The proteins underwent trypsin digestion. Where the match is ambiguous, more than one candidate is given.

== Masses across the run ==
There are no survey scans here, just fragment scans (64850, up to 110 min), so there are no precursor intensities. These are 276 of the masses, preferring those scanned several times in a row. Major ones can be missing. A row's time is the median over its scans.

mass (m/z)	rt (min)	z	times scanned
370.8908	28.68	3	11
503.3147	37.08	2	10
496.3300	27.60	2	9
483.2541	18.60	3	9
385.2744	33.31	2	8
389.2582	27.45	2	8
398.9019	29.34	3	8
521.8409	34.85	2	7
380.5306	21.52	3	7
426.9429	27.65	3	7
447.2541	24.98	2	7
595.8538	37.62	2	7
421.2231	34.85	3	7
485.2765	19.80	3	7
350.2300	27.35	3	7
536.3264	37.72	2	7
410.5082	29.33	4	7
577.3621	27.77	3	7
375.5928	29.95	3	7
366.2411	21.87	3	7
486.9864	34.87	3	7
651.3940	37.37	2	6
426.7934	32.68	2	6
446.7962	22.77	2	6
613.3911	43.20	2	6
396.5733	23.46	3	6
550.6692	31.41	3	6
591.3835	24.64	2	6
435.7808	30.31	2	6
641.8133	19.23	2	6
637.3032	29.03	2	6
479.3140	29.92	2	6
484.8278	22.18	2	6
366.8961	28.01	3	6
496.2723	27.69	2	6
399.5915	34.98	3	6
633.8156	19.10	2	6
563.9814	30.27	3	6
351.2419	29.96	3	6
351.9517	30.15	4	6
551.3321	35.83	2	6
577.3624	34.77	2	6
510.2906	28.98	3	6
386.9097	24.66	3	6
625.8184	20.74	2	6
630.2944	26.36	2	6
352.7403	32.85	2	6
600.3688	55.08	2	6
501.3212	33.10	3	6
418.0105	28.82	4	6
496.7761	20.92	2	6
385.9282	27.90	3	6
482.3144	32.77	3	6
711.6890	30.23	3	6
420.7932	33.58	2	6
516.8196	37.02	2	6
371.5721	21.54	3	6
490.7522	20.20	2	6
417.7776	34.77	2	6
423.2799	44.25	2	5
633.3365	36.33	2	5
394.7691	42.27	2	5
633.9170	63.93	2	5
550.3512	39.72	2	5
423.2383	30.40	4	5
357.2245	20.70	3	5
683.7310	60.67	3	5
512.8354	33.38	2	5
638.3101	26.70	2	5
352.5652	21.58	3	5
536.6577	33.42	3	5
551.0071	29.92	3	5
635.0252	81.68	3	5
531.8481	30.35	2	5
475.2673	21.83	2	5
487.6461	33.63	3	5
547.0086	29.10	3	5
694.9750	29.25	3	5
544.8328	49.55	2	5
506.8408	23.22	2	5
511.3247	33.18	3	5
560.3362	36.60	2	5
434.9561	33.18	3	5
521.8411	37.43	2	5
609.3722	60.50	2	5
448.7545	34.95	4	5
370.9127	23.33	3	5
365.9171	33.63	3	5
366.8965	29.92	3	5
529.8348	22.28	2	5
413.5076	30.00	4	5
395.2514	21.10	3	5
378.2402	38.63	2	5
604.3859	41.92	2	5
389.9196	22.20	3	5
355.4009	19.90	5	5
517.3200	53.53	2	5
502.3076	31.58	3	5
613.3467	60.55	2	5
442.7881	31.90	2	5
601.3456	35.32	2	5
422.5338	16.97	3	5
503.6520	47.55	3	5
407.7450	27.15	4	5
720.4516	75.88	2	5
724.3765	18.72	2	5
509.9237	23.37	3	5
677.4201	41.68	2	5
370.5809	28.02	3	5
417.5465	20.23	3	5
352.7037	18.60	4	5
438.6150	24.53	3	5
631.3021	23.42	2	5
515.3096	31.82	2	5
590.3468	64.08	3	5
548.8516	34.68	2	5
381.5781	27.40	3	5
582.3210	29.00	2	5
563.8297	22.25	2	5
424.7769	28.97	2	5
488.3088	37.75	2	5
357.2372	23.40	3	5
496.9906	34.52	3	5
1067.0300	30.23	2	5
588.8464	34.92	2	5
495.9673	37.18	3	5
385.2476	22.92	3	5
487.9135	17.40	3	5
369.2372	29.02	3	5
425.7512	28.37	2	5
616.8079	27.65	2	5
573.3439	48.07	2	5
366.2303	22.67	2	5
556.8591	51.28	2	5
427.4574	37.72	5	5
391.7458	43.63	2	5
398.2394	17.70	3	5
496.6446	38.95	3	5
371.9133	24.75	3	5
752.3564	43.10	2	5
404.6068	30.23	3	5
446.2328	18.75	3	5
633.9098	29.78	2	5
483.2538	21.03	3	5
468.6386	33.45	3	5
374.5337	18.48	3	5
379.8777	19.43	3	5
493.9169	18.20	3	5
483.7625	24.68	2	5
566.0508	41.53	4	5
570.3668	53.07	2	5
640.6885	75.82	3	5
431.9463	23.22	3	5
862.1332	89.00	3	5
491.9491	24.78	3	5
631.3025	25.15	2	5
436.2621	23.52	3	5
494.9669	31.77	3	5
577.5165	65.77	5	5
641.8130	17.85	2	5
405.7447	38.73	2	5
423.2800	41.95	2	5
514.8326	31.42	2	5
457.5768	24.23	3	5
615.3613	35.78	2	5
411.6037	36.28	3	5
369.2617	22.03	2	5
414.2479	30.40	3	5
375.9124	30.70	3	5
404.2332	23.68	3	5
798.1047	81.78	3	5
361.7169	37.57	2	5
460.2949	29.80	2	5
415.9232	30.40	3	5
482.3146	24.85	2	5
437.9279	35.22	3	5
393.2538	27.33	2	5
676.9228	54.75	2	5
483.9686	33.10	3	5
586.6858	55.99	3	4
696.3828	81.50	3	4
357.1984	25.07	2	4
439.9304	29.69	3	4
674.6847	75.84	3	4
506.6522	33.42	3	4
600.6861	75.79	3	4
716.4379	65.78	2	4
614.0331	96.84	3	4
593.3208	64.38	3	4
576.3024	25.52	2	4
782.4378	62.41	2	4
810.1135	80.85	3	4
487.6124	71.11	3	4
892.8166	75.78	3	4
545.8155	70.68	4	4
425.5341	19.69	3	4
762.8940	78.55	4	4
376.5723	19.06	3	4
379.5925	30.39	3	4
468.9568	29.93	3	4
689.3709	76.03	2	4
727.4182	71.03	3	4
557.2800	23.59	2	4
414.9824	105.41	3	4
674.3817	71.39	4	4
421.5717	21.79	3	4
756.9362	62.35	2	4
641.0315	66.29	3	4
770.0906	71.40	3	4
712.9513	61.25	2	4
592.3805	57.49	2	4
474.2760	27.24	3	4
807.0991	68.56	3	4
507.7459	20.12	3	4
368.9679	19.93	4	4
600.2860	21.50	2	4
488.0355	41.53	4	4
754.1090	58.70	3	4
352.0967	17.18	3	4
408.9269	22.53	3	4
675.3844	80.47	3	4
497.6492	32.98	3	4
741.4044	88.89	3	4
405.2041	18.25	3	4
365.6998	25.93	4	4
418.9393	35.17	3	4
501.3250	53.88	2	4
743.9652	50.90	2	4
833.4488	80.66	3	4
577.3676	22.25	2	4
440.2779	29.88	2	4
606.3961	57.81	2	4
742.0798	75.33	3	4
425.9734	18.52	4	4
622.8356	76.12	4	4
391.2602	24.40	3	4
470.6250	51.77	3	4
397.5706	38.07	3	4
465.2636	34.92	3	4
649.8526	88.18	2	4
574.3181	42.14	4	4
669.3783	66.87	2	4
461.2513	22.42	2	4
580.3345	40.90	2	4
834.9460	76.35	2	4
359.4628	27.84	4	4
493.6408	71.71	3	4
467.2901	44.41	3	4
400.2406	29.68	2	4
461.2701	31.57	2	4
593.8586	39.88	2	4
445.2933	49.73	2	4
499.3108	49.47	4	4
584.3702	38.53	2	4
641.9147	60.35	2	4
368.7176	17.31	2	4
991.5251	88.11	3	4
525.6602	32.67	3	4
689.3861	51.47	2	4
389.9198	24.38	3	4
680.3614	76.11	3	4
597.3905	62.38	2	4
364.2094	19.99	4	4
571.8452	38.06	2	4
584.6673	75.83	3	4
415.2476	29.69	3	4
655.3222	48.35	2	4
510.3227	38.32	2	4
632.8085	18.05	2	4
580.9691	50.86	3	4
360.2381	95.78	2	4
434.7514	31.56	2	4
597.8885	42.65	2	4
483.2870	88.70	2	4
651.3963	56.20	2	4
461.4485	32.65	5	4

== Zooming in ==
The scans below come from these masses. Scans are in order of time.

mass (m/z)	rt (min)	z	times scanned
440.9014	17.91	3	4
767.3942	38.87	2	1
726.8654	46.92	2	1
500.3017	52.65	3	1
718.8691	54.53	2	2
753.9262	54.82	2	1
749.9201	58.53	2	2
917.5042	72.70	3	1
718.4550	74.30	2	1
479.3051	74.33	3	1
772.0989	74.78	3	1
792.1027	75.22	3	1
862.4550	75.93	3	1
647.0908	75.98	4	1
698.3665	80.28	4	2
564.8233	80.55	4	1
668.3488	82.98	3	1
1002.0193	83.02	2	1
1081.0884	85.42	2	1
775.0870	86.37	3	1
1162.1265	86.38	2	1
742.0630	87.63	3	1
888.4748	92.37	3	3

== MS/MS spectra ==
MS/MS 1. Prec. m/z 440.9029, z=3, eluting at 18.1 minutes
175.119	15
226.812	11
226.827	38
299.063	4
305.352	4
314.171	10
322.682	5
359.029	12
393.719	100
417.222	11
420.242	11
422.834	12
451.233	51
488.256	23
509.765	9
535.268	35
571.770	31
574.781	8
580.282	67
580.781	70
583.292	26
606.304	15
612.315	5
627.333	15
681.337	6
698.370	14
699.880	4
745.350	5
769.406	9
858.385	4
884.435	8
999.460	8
Top hit: [+304.2071]-DDAARANQR - firm
Peak identities: 175.119 -> y1, 417.222 -> y3, 488.256 -> y4, 322.682 -> y5^2+, 393.719 -> y7^2+, 451.233 -> y8^2+, 420.242 -> b1, 535.268 -> b2, 606.304 -> b3, 509.765 -> b7^2+, 627.333 -> y5-NH3, 314.171 -> y5-NH3^2+, 698.370 -> y6-NH3, 769.406 -> y7-NH3, 884.435 -> y8-NH3

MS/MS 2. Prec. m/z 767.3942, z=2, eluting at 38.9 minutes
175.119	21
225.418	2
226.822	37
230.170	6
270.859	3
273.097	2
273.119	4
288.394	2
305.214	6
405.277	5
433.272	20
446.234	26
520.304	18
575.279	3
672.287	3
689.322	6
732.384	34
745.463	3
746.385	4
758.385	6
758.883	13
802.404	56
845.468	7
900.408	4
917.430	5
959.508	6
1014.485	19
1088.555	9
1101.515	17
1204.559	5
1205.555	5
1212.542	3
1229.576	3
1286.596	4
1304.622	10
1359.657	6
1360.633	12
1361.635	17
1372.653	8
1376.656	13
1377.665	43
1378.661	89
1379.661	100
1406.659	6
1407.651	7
Top hit: [+304.2071]-QSPDINQ[+0.9840]GVDR - firm
Peak identities: 175.119 -> y1, 446.234 -> y4, 575.279 -> y5, 689.322 -> y6, 802.404 -> y7, 917.430 -> y8, 1014.485 -> y9, 1101.515 -> y10, 433.272 -> b1, 520.304 -> b2, 732.384 -> b4, 845.468 -> b5, 959.508 -> b6, 1088.555 -> b7, 1359.657 -> b10, 273.119 -> y2-NH3, 672.287 -> y6-NH3, 900.408 -> y8-NH3, 405.277 -> a1, 758.385 -> prec-H2O^2+, 758.883 -> prec-NH3^2+, 305.214 -> intact tag

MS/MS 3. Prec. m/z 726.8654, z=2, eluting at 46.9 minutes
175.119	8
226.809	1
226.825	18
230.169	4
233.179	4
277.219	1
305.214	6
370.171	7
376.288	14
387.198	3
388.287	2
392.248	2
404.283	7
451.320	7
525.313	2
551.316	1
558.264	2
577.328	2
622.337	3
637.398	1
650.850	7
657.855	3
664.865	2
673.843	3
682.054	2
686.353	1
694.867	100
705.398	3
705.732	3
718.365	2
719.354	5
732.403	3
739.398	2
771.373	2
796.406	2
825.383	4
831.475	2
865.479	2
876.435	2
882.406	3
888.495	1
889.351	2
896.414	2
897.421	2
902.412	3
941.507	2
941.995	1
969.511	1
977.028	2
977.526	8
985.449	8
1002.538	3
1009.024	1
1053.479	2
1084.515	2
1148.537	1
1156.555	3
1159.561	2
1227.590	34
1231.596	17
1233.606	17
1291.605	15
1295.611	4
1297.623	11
Top hit: [+304.2071]-VM[+15.9949]MNVGNPDR - good
Peak identities: 175.119 -> y1, 387.198 -> y3, 558.264 -> y5, 771.373 -> y7, 902.412 -> y8, 404.283 -> b1, 551.316 -> b2, 796.406 -> b4, 370.171 -> y3-NH3, 985.449 -> y9-CH4SO, 732.403 -> b4-CH4SO, 831.475 -> b5-CH4SO, 888.495 -> b6-CH4SO, 1002.538 -> b7-CH4SO, 376.288 -> a1, 694.867 -> prec-CH4SO^2+, 305.214 -> intact tag

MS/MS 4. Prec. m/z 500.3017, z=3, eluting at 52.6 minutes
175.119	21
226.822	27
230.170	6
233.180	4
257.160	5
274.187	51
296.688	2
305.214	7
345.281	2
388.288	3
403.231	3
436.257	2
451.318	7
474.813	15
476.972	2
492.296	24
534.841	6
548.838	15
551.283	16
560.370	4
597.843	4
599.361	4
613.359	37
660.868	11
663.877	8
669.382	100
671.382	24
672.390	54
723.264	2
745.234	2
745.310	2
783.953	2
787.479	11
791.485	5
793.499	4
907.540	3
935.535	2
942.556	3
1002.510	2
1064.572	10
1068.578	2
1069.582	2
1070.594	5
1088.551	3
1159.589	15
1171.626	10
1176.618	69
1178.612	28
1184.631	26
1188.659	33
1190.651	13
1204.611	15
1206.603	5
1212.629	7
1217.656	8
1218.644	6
Top hit: [+304.2071]-MDK[+304.2071]IEVR - firm
Peak identities: 175.119 -> y1, 274.187 -> y2, 403.231 -> y3, 474.813 -> y5^2+, 436.257 -> b1, 551.283 -> b2, 492.296 -> b3^2+, 548.838 -> b4^2+, 613.359 -> b5^2+, 257.160 -> y2-NH3, 305.214 -> intact tag

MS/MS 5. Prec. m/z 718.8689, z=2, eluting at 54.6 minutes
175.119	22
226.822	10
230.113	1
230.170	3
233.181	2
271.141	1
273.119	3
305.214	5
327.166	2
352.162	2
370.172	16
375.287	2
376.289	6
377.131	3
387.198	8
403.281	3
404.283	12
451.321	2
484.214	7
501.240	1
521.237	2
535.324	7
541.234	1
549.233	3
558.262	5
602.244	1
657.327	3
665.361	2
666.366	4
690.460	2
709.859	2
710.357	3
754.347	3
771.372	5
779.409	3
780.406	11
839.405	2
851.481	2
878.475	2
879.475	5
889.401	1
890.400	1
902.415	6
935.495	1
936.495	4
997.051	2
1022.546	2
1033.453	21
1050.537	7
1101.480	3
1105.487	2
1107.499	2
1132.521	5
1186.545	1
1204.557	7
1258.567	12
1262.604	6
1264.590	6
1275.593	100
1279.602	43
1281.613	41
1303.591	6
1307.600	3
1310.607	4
Relative to scan 3, this peptide measures about 15.99 Da lighter. Shared peaks include that scan's b1, y1, y3, y5, y7 and y8. Shifted by that mass: that scan's b2 to 535.324, b4 to 780.406.
Top hit: [+304.2071]-VMMNVGNPDR - firm
Peak identities: 175.119 -> y1, 387.198 -> y3, 501.240 -> y4, 558.262 -> y5, 657.327 -> y6, 771.372 -> y7, 902.415 -> y8, 1033.453 -> y9, 404.283 -> b1, 535.324 -> b2, 666.366 -> b3, 780.406 -> b4, 879.475 -> b5, 936.495 -> b6, 1050.537 -> b7, 273.119 -> y2-NH3, 370.172 -> y3-NH3, 484.214 -> y4-NH3, 541.234 -> y5-NH3, 754.347 -> y7-NH3, 376.289 -> a1, 851.481 -> a5, 1022.546 -> a7, 709.859 -> prec-H2O^2+, 710.357 -> prec-NH3^2+, 271.141 -> internal NVG, 377.131 -> internal MMN, 305.214 -> intact tag

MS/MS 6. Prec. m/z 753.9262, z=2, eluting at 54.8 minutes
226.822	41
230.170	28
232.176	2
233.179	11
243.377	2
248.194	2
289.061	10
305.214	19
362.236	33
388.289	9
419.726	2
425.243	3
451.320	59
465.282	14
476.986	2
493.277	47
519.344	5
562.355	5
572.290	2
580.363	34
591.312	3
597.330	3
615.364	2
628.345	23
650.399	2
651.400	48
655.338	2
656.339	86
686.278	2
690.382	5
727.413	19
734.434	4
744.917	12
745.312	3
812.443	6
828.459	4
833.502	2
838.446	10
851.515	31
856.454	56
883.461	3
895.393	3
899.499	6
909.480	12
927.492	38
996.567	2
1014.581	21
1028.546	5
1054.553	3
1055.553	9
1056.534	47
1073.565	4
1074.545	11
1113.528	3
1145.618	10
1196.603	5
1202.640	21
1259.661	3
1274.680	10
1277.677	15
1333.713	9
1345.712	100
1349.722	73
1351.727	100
Top hit: [+304.2071]-GMYVTAQ[+0.9840]K[+304.2071] - firm
Peak identities: 451.320 -> y1, 580.363 -> y2, 651.400 -> y3, 851.515 -> y5, 1014.581 -> y6, 1145.618 -> y7, 362.236 -> b1, 493.277 -> b2, 656.339 -> b3, 856.454 -> b5, 927.492 -> b6, 1056.534 -> b7, 562.355 -> y2-H2O, 734.434 -> y4-H2O, 833.502 -> y5-H2O, 996.567 -> y6-H2O, 838.446 -> b5-H2O, 909.480 -> b6-H2O, 465.282 -> a2, 628.345 -> a3, 828.459 -> a5, 899.499 -> a6, 1028.546 -> a7, 744.917 -> prec-H2O^2+, 305.214 -> intact tag

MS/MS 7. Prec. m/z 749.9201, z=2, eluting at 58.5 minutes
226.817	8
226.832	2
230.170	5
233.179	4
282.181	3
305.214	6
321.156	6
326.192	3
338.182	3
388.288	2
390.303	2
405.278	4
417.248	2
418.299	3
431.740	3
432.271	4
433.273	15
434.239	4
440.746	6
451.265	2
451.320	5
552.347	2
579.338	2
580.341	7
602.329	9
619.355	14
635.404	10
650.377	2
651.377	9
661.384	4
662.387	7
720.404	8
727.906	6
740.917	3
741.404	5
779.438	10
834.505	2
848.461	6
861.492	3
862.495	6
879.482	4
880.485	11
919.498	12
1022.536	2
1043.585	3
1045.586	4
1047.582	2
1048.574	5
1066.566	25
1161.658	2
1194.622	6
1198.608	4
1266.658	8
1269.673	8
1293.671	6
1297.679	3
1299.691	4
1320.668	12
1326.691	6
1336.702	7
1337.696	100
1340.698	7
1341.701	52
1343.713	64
Top hit: [+304.2071]-QFAQTPALYR - firm
Peak identities: 338.182 -> y2, 451.265 -> y3, 619.355 -> y5, 720.404 -> y6, 848.461 -> y7, 919.498 -> y8, 1066.566 -> y9, 433.273 -> b1, 580.341 -> b2, 651.377 -> b3, 779.438 -> b4, 880.485 -> b5, 1048.574 -> b7, 1161.658 -> b8, 321.156 -> y2-NH3, 434.239 -> y3-NH3, 602.329 -> y5-NH3, 405.278 -> a1, 552.347 -> a2, 740.917 -> prec-H2O^2+, 741.404 -> prec-NH3^2+, 282.181 -> internal PAL, 305.214 -> intact tag

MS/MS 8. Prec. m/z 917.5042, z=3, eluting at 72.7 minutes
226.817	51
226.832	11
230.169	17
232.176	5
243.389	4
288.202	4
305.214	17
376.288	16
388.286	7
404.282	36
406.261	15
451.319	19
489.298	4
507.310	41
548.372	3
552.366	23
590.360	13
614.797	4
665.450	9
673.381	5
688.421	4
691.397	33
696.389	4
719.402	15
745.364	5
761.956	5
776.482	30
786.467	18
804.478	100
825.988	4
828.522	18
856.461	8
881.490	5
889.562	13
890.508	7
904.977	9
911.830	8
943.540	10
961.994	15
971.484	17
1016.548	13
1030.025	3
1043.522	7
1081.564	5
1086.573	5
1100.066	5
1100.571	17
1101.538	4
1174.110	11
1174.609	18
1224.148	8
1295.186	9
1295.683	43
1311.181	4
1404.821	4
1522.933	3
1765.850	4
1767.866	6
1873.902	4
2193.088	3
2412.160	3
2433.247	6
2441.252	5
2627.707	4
Top hit: [+304.2071]-VWEHDEQFK[+304.2071]DYLTK[+304.2071] - firm
Peak identities: 451.319 -> y1, 552.366 -> y2, 665.450 -> y3, 943.540 -> y5, 688.421 -> y6^2+, 761.956 -> y7^2+, 825.988 -> y8^2+, 890.508 -> y9^2+, 1016.548 -> y11^2+, 1174.110 -> y13^2+, 404.282 -> b1, 590.360 -> b2, 719.402 -> b3, 856.461 -> b4, 971.484 -> b5, 614.797 -> b7^2+, 961.994 -> b10^2+, 1043.522 -> b11^2+, 1100.066 -> b12^2+, 376.288 -> a1, 911.830 -> prec-NH3^3+, 305.214 -> intact tag, 1174.609 -> y13^2+ 13C

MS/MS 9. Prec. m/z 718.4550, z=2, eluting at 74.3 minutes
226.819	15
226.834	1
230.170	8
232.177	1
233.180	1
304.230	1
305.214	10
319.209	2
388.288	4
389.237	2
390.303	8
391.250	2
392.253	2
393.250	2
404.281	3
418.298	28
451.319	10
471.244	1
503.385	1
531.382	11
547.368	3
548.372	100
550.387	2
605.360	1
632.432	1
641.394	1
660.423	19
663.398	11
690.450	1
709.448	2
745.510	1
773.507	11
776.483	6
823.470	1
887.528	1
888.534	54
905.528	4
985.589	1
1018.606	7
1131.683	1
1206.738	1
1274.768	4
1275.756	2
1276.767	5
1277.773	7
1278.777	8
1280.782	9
Top hit: [+304.2071]-ILEIDPK[+304.2071] - firm
Peak identities: 451.319 -> y1, 548.372 -> y2, 663.398 -> y3, 776.483 -> y4, 905.528 -> y5, 1018.606 -> y6, 418.298 -> b1, 531.382 -> b2, 660.423 -> b3, 773.507 -> b4, 888.534 -> b5, 985.589 -> b6, 390.303 -> a1, 503.385 -> a2, 632.432 -> a3, 745.510 -> a4, 709.448 -> prec-H2O^2+, 471.244 -> internal LEID, 305.214 -> intact tag

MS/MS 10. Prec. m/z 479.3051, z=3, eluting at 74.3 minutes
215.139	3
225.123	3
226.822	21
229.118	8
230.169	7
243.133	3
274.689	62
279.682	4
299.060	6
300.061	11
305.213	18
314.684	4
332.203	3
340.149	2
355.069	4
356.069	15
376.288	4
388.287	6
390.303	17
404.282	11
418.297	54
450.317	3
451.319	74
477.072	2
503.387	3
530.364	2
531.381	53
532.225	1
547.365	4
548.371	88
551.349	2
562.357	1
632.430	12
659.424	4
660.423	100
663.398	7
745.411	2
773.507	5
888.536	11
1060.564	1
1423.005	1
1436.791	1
The same neutral mass as scan 9, in a different charge state and at about the same time. Recurring here: scan 9's b1, b2, b3, b4, b5, y1, y2 and y3.
Top hit: [+304.2071]-ILEIDPK[+304.2071] - firm
Peak identities: 451.319 -> y1, 548.371 -> y2, 274.689 -> y2^2+, 663.398 -> y3, 332.203 -> y3^2+, 418.297 -> b1, 531.381 -> b2, 660.423 -> b3, 773.507 -> b4, 888.536 -> b5, 530.364 -> y2-H2O, 390.303 -> a1, 503.387 -> a2, 632.430 -> a3, 215.139 -> internal LE-CO, 225.123 -> internal LE-H2O, 229.118 -> internal ID, 243.133 -> internal LE, 305.213 -> intact tag

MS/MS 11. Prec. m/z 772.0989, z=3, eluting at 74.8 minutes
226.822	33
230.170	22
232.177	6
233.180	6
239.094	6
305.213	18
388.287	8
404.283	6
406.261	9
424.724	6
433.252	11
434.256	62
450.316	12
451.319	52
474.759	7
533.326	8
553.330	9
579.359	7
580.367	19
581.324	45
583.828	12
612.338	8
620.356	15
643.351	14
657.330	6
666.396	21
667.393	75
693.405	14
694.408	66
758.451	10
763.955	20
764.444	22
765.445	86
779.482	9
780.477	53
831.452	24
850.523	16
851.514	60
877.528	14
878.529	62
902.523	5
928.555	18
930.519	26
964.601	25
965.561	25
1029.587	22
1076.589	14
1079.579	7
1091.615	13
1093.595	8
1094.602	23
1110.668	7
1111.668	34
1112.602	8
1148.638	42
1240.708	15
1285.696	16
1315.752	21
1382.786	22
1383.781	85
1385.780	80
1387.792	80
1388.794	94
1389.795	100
Top hit: [+304.2071]-VESPGGVVHGYGLAASQLLR - good
Peak identities: 758.451 -> y7, 928.555 -> y9, 1091.615 -> y10, 1148.638 -> y11, 1285.696 -> y12, 643.351 -> y12^2+, 404.283 -> b1, 533.326 -> b2, 620.356 -> b3, 831.452 -> b6, 930.519 -> b7, 1029.587 -> b8, 583.828 -> b9^2+, 612.338 -> b10^2+, 902.523 -> a7, 305.213 -> intact tag

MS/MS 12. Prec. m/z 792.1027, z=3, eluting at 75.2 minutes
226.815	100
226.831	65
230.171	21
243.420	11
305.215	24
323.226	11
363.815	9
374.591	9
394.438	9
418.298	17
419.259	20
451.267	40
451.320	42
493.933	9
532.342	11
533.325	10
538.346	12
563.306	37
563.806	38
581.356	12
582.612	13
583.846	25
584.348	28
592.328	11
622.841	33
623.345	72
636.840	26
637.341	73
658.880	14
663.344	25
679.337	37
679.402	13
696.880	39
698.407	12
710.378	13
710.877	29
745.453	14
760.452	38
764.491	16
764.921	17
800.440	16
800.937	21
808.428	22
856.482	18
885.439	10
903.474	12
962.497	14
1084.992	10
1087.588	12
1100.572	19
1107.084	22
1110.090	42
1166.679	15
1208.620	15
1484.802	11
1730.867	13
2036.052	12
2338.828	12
Top hit: [+304.2071]-NLLDMTTDAK[+304.2071]PDYIR - good
Peak identities: 451.267 -> y3, 663.344 -> y5, 1166.679 -> y7, 583.846 -> y7^2+, 419.259 -> b1, 532.342 -> b2, 760.452 -> b4, 1208.620 -> b8, 856.482 -> b10^2+, 305.215 -> intact tag, 584.348 -> y7^2+ 13C

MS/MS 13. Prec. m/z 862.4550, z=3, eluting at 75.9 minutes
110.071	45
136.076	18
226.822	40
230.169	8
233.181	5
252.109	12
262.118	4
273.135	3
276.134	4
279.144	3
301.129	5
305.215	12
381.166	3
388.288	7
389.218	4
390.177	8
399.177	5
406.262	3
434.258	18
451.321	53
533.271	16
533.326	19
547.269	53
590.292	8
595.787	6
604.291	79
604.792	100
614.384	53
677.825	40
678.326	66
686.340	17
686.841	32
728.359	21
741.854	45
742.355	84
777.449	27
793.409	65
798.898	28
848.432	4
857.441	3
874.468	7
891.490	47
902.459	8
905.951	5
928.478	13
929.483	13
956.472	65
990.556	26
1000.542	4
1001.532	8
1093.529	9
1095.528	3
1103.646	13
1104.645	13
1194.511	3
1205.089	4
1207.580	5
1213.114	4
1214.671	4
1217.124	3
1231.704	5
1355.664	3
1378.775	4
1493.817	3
Top hit: [+304.2071]-EVMEYHNFQLVNYYK[+304.2071] - good
Peak identities: 451.321 -> y1, 614.384 -> y2, 777.449 -> y3, 891.490 -> y4, 990.556 -> y5, 1103.646 -> y6, 1231.704 -> y7, 1378.775 -> y8, 434.258 -> b1, 533.326 -> b2, 793.409 -> b4, 956.472 -> b5, 1093.529 -> b6, 547.269 -> b6^2+, 1207.580 -> b7, 604.291 -> b7^2+, 677.825 -> b8^2+, 741.854 -> b9^2+, 874.468 -> y4-NH3, 1214.671 -> y7-NH3, 406.262 -> a1, 928.478 -> a5, 252.109 -> internal HN, 262.118 -> internal NF, 273.135 -> internal YH-CO, 276.134 -> internal FQ, 301.129 -> internal YH, 389.218 -> internal FQL, 390.177 -> internal NFQ, 399.177 -> internal HNF, 110.071 -> immonium H, 136.076 -> immonium Y, 305.215 -> intact tag, 604.792 -> b7^2+ 13C, 929.483 -> a5 13C, 1104.645 -> y6 13C

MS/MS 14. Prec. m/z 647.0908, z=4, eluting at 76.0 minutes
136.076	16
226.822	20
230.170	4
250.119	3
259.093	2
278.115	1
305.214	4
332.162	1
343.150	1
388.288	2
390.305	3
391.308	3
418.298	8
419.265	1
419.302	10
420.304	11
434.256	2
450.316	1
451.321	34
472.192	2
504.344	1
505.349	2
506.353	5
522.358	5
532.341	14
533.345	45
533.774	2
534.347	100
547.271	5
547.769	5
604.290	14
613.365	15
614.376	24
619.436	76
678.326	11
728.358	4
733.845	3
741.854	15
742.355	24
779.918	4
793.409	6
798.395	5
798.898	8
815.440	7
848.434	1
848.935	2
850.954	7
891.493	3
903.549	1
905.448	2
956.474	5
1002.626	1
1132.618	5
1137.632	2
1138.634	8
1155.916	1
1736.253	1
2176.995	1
The same neutral mass as scan 13, in a different charge state and at about the same time. Recurring here: scan 13's b1, b4, b5, b6^2+, b7^2+, b9^2+, y1 and y4.
Top hit: [+304.2071]-EVMEYHNFQLVNYYK[+304.2071] - firm
Peak identities: 451.321 -> y1, 891.493 -> y4, 815.440 -> y10^2+, 434.256 -> b1, 793.409 -> b4, 956.474 -> b5, 547.271 -> b6^2+, 604.290 -> b7^2+, 741.854 -> b9^2+, 798.395 -> b10^2+, 136.076 -> immonium Y, 305.214 -> intact tag, 547.769 -> b6^2+ 13C, 742.355 -> b9^2+ 13C, 798.898 -> b10^2+ 13C

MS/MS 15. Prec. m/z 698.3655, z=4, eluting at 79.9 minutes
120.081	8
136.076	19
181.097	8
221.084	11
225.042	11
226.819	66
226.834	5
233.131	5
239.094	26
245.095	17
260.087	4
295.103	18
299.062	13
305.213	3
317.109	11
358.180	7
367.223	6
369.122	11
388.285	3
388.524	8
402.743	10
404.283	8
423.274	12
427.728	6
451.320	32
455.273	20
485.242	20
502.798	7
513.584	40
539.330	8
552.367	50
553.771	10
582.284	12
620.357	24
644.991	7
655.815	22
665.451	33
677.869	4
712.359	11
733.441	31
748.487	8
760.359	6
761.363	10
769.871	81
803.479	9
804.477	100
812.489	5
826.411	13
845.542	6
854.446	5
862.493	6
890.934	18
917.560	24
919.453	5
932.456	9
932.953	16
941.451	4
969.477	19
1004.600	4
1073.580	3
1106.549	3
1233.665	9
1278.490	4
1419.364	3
Top hit: [+304.2071]-RFMDDHGFLDIETPM[+15.9949]LTK[+304.2071] - firm
Peak identities: 451.320 -> y1, 552.367 -> y2, 665.451 -> y3, 812.489 -> y4, 455.273 -> y5^2+, 854.446 -> b4, 427.728 -> b4^2+, 969.477 -> b5, 485.242 -> b5^2+, 553.771 -> b6^2+, 582.284 -> b7^2+, 388.524 -> b7^3+, 655.815 -> b8^2+, 712.359 -> b9^2+, 769.871 -> b10^2+, 513.584 -> b10^3+, 826.411 -> b11^2+, 890.934 -> b12^2+, 941.451 -> b13^2+, 748.487 -> y4-CH4SO, 845.542 -> y5-CH4SO, 423.274 -> y5-CH4SO^2+, 761.363 -> b10-NH3^2+, 932.456 -> b13-H2O^2+, 932.953 -> b13-NH3^2+, 245.095 -> internal PM[+15.9949], 358.180 -> internal PM[+15.9949]L, 120.081 -> immonium F, 305.213 -> intact tag

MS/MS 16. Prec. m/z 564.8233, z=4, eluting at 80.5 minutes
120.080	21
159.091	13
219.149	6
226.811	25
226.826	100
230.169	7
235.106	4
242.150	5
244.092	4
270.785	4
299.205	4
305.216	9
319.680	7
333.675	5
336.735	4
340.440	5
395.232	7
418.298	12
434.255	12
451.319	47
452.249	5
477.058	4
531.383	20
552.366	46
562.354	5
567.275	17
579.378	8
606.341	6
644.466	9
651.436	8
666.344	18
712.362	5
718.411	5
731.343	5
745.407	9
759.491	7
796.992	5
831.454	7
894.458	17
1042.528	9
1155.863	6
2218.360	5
Top hit: [+304.2071]-ILIDQGTQDEFLQK[+304.2071] - firm
Peak identities: 451.319 -> y1, 579.378 -> y2, 418.298 -> b1, 531.383 -> b2, 644.466 -> b3, 759.491 -> b4, 562.354 -> y2-NH3, 120.080 -> immonium F, 305.216 -> intact tag

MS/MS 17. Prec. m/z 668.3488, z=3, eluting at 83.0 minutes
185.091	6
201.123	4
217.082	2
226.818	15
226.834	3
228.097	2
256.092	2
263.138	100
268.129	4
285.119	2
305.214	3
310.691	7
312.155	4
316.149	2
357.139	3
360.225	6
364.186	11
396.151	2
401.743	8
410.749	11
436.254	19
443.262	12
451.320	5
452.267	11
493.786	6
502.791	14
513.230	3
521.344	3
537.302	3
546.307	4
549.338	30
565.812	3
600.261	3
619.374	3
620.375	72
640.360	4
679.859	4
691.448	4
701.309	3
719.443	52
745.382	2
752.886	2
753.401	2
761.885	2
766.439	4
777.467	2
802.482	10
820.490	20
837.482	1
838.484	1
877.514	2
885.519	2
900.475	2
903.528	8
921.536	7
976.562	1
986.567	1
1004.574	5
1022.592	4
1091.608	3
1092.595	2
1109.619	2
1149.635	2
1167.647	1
Top hit: [+304.2071]-MIAVTTTSGTGSEVTPF - firm
Peak identities: 263.138 -> y2, 364.186 -> y3, 436.254 -> b1, 549.338 -> b2, 620.375 -> b3, 719.443 -> b4, 820.490 -> b5, 921.536 -> b6, 1022.592 -> b7, 1109.619 -> b8, 802.482 -> b5-H2O, 903.528 -> b6-H2O, 1004.574 -> b7-H2O, 1091.608 -> b8-H2O, 521.344 -> a2, 691.448 -> a4, 201.123 -> internal VT, 217.082 -> internal SE, 316.149 -> internal SEV, 305.214 -> intact tag

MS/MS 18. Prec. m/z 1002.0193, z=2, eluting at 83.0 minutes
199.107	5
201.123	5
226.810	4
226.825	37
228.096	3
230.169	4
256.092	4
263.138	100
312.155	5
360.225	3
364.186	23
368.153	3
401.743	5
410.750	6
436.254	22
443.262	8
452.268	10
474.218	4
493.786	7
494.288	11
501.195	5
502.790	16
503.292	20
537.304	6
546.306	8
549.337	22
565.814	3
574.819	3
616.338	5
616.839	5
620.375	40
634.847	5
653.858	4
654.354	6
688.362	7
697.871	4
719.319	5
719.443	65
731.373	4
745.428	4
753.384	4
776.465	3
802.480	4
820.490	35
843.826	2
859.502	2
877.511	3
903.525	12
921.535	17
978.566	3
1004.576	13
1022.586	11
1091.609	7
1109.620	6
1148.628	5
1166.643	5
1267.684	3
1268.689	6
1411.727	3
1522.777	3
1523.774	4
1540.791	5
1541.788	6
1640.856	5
Same neutral mass as scan 17, in a different charge state and at about the same time. The peaks in common include that scan's b3, b4, b5, b6, b7, b8, y2 and y3.
Top hit: [+304.2071]-MIAVTTTSGTGSEVTPF - firm
Peak identities: 263.138 -> y2, 364.186 -> y3, 436.254 -> b1, 549.337 -> b2, 620.375 -> b3, 719.443 -> b4, 820.490 -> b5, 921.535 -> b6, 1022.586 -> b7, 1109.620 -> b8, 1166.643 -> b9, 1267.684 -> b10, 1411.727 -> b12, 1540.791 -> b13, 802.480 -> b5-H2O, 903.525 -> b6-H2O, 1004.576 -> b7-H2O, 1091.609 -> b8-H2O, 1148.628 -> b9-H2O, 1522.777 -> b13-H2O, 199.107 -> internal TP, 201.123 -> internal VT, 1523.774 -> b13-H2O 13C, 1541.788 -> b13 13C

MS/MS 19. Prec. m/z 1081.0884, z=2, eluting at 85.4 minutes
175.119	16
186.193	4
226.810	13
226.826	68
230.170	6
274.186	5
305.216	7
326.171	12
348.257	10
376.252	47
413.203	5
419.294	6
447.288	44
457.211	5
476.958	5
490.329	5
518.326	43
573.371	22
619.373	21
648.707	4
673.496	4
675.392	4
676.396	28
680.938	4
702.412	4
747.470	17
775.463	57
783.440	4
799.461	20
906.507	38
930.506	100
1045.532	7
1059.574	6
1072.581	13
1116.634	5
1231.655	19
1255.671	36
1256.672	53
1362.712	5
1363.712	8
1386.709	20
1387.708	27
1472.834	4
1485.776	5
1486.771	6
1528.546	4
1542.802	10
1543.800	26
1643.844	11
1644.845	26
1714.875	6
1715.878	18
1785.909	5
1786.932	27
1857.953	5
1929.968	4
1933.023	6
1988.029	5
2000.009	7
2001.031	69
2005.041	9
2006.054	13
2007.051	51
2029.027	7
Top hit: [+304.2071]-AAATGVMPLDMPESVLVR - firm
Peak identities: 175.119 -> y1, 274.186 -> y2, 573.371 -> y5, 702.412 -> y6, 799.461 -> y7, 930.506 -> y8, 1045.532 -> y9, 1255.671 -> y11, 1386.709 -> y12, 1485.776 -> y13, 1542.802 -> y14, 1643.844 -> y15, 1714.875 -> y16, 1785.909 -> y17, 376.252 -> b1, 447.288 -> b2, 518.326 -> b3, 619.373 -> b4, 676.396 -> b5, 775.463 -> b6, 906.507 -> b7, 1116.634 -> b9, 1231.655 -> b10, 1362.712 -> b11, 348.257 -> a1, 419.294 -> a2, 490.329 -> a3, 747.470 -> a6, 1072.581 -> prec-NH3^2+, 326.171 -> internal PLD, 413.203 -> internal PESV, 457.211 -> internal MPLD, 305.216 -> intact tag, 1256.672 -> y11 13C, 1387.708 -> y12 13C, 1486.771 -> y13 13C

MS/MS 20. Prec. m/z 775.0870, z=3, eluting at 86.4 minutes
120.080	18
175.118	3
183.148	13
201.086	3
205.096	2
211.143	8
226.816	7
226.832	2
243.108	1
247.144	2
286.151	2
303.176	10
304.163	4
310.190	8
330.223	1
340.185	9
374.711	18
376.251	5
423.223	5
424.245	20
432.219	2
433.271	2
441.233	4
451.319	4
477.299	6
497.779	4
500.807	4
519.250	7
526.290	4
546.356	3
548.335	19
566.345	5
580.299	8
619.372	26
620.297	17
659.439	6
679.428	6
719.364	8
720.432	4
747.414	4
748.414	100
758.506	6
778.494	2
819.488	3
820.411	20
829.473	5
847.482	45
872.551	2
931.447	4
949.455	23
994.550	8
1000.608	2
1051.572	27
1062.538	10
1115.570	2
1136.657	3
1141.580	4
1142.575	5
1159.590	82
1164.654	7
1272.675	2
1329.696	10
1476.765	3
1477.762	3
Top hit: [+304.2071]-ATAAEVFGLPLETVTSEQR - firm
Peak identities: 175.118 -> y1, 303.176 -> y2, 432.219 -> y3, 519.250 -> y4, 620.297 -> y5, 719.364 -> y6, 820.411 -> y7, 949.455 -> y8, 1062.538 -> y9, 1159.590 -> y10, 580.299 -> y10^2+, 1272.675 -> y11, 1329.696 -> y12, 1476.765 -> y13, 376.251 -> b1, 477.299 -> b2, 548.335 -> b3, 619.372 -> b4, 748.414 -> b5, 847.482 -> b6, 994.550 -> b7, 1051.572 -> b8, 1164.654 -> b9, 286.151 -> y2-NH3, 931.447 -> y8-H2O, 1141.580 -> y10-H2O, 1142.575 -> y10-NH3, 829.473 -> b6-H2O, 819.488 -> a6, 1136.657 -> a9, 183.148 -> internal LP-CO, 201.086 -> internal AE, 205.096 -> internal FG, 211.143 -> internal LP, 247.144 -> internal VF, 304.163 -> internal VFG, 340.185 -> internal PLE, 441.233 -> internal PLET, 120.080 -> immonium F, 1477.762 -> y13 13C
Likely also present: [+304.2071]-QLLVNQLGEDMVLDK[+304.2071] (3+, m/z 775.11): 451.319 -> y1, 546.356 -> b2, 566.345 -> y2, 659.439 -> b3, 679.428 -> y3, 758.506 -> b4, 778.494 -> y4, 872.551 -> b5, 1000.608 -> b6

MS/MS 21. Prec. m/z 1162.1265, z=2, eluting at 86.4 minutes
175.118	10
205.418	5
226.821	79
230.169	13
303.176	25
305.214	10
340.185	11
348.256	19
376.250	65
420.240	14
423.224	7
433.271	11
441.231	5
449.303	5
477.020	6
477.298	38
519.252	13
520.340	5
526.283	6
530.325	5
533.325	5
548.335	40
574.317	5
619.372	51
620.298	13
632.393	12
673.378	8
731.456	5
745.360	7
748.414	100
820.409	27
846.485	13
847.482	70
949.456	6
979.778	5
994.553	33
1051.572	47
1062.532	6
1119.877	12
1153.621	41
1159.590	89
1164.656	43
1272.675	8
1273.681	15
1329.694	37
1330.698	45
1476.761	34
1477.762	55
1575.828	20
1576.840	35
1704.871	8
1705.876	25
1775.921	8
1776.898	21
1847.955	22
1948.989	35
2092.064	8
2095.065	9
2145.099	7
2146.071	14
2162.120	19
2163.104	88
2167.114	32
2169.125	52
The same neutral mass as scan 20, in a different charge state and at about the same time. The peaks in common include that scan's y5, y7, y8, y9, y10, y11, y12 and y13.
Top hit: [+304.2071]-ATAAEVFGLPLETVTSEQR - firm
Peak identities: 175.118 -> y1, 303.176 -> y2, 519.252 -> y4, 620.298 -> y5, 820.409 -> y7, 949.456 -> y8, 1062.532 -> y9, 1159.590 -> y10, 1272.675 -> y11, 1329.694 -> y12, 1476.761 -> y13, 1575.828 -> y14, 1704.871 -> y15, 1775.921 -> y16, 376.250 -> b1, 477.298 -> b2, 548.335 -> b3, 619.372 -> b4, 748.414 -> b5, 847.482 -> b6, 994.553 -> b7, 1051.572 -> b8, 1164.656 -> b9, 530.325 -> b3-H2O, 348.256 -> a1, 449.303 -> a2, 520.340 -> a3, 1153.621 -> prec-NH3^2+, 340.185 -> internal PLE, 441.231 -> internal PLET, 305.214 -> intact tag, 1330.698 -> y12 13C, 1477.762 -> y13 13C, 1576.840 -> y14 13C

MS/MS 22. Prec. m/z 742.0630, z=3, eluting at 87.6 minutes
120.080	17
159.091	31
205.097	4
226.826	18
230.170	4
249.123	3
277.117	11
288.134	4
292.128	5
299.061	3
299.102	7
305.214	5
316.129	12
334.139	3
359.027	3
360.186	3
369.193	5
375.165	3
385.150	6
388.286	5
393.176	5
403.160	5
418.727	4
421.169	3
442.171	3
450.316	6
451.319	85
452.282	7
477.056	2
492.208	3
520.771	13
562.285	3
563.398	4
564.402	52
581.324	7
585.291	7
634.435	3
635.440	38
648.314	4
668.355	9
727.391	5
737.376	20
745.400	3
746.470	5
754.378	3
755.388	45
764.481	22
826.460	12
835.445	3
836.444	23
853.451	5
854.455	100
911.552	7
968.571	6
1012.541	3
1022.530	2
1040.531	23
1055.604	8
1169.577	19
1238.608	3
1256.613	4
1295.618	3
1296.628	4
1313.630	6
Top hit: [+304.2071]-FESSVWESGFEALK[+304.2071] - firm
Peak identities: 451.319 -> y1, 564.402 -> y2, 635.440 -> y3, 764.481 -> y4, 911.552 -> y5, 968.571 -> y6, 1055.604 -> y7, 452.282 -> b1, 581.324 -> b2, 668.355 -> b3, 755.388 -> b4, 854.455 -> b5, 1040.531 -> b6, 1169.577 -> b7, 1256.613 -> b8, 1313.630 -> b9, 746.470 -> y4-H2O, 737.376 -> b4-H2O, 836.444 -> b5-H2O, 1022.530 -> b6-H2O, 1238.608 -> b8-H2O, 1295.618 -> b9-H2O, 727.391 -> a4, 826.460 -> a5, 1012.541 -> a6, 205.097 -> internal GF, 249.123 -> internal FE-CO, 277.117 -> internal FE, 288.134 -> internal WE-CO, 292.128 -> internal SGF, 316.129 -> internal WE, 334.139 -> internal GFE, 385.150 -> internal WES-H2O, 403.160 -> internal WES, 421.169 -> internal ESGF, 120.080 -> immonium F, 159.091 -> immonium W, 305.214 -> intact tag, 1296.628 -> b9-H2O 13C

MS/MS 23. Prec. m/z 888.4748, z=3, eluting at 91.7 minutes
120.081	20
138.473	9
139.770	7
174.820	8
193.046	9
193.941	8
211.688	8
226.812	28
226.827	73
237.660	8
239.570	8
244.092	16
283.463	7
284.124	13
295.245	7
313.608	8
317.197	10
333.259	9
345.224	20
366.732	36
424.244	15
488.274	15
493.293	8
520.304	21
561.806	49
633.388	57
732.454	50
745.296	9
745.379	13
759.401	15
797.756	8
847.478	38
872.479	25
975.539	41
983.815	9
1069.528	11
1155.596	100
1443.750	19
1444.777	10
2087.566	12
Top hit: [+304.2071]-SQLVDQFVSSLPADIAVEDGIR - good
Peak identities: 345.224 -> y3, 759.401 -> y7, 872.479 -> y8, 1155.596 -> y11, 520.304 -> b2, 633.388 -> b3, 732.454 -> b4, 847.478 -> b5, 975.539 -> b6, 244.092 -> internal DQ, 284.124 -> internal PAD, 120.081 -> immonium F

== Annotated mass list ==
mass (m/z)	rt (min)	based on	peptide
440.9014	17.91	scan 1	[+304.2071]-DDAARANQR
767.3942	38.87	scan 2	[+304.2071]-QSPDINQ[+0.9840]GVDR
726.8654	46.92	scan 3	[+304.2071]-VM[+15.9949]MNVGNPDR
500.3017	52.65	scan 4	[+304.2071]-MDK[+304.2071]IEVR
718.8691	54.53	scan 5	[+304.2071]-VMMNVGNPDR
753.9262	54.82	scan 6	[+304.2071]-GMYVTAQ[+0.9840]K[+304.2071]
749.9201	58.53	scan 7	[+304.2071]-QFAQTPALYR
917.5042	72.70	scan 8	[+304.2071]-VWEHDEQFK[+304.2071]DYLTK[+304.2071]
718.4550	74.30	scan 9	[+304.2071]-ILEIDPK[+304.2071]
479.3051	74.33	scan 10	[+304.2071]-ILEIDPK[+304.2071]
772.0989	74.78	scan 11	[+304.2071]-VESPGGVVHGYGLAASQLLR
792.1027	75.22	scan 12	[+304.2071]-NLLDMTTDAK[+304.2071]PDYIR
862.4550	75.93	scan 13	[+304.2071]-EVMEYHNFQLVNYYK[+304.2071]
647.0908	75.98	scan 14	[+304.2071]-EVMEYHNFQLVNYYK[+304.2071]
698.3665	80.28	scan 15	[+304.2071]-RFMDDHGFLDIETPM[+15.9949]LTK[+304.2071]
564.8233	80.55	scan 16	[+304.2071]-ILIDQGTQDEFLQK[+304.2071]
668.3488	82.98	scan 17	[+304.2071]-MIAVTTTSGTGSEVTPF
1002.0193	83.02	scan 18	[+304.2071]-MIAVTTTSGTGSEVTPF
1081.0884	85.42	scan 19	[+304.2071]-AAATGVMPLDMPESVLVR
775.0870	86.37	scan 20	[+304.2071]-ATAAEVFGLPLETVTSEQR
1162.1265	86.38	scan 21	[+304.2071]-ATAAEVFGLPLETVTSEQR
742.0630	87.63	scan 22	[+304.2071]-FESSVWESGFEALK[+304.2071]
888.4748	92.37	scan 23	[+304.2071]-SQLVDQFVSSLPADIAVEDGIR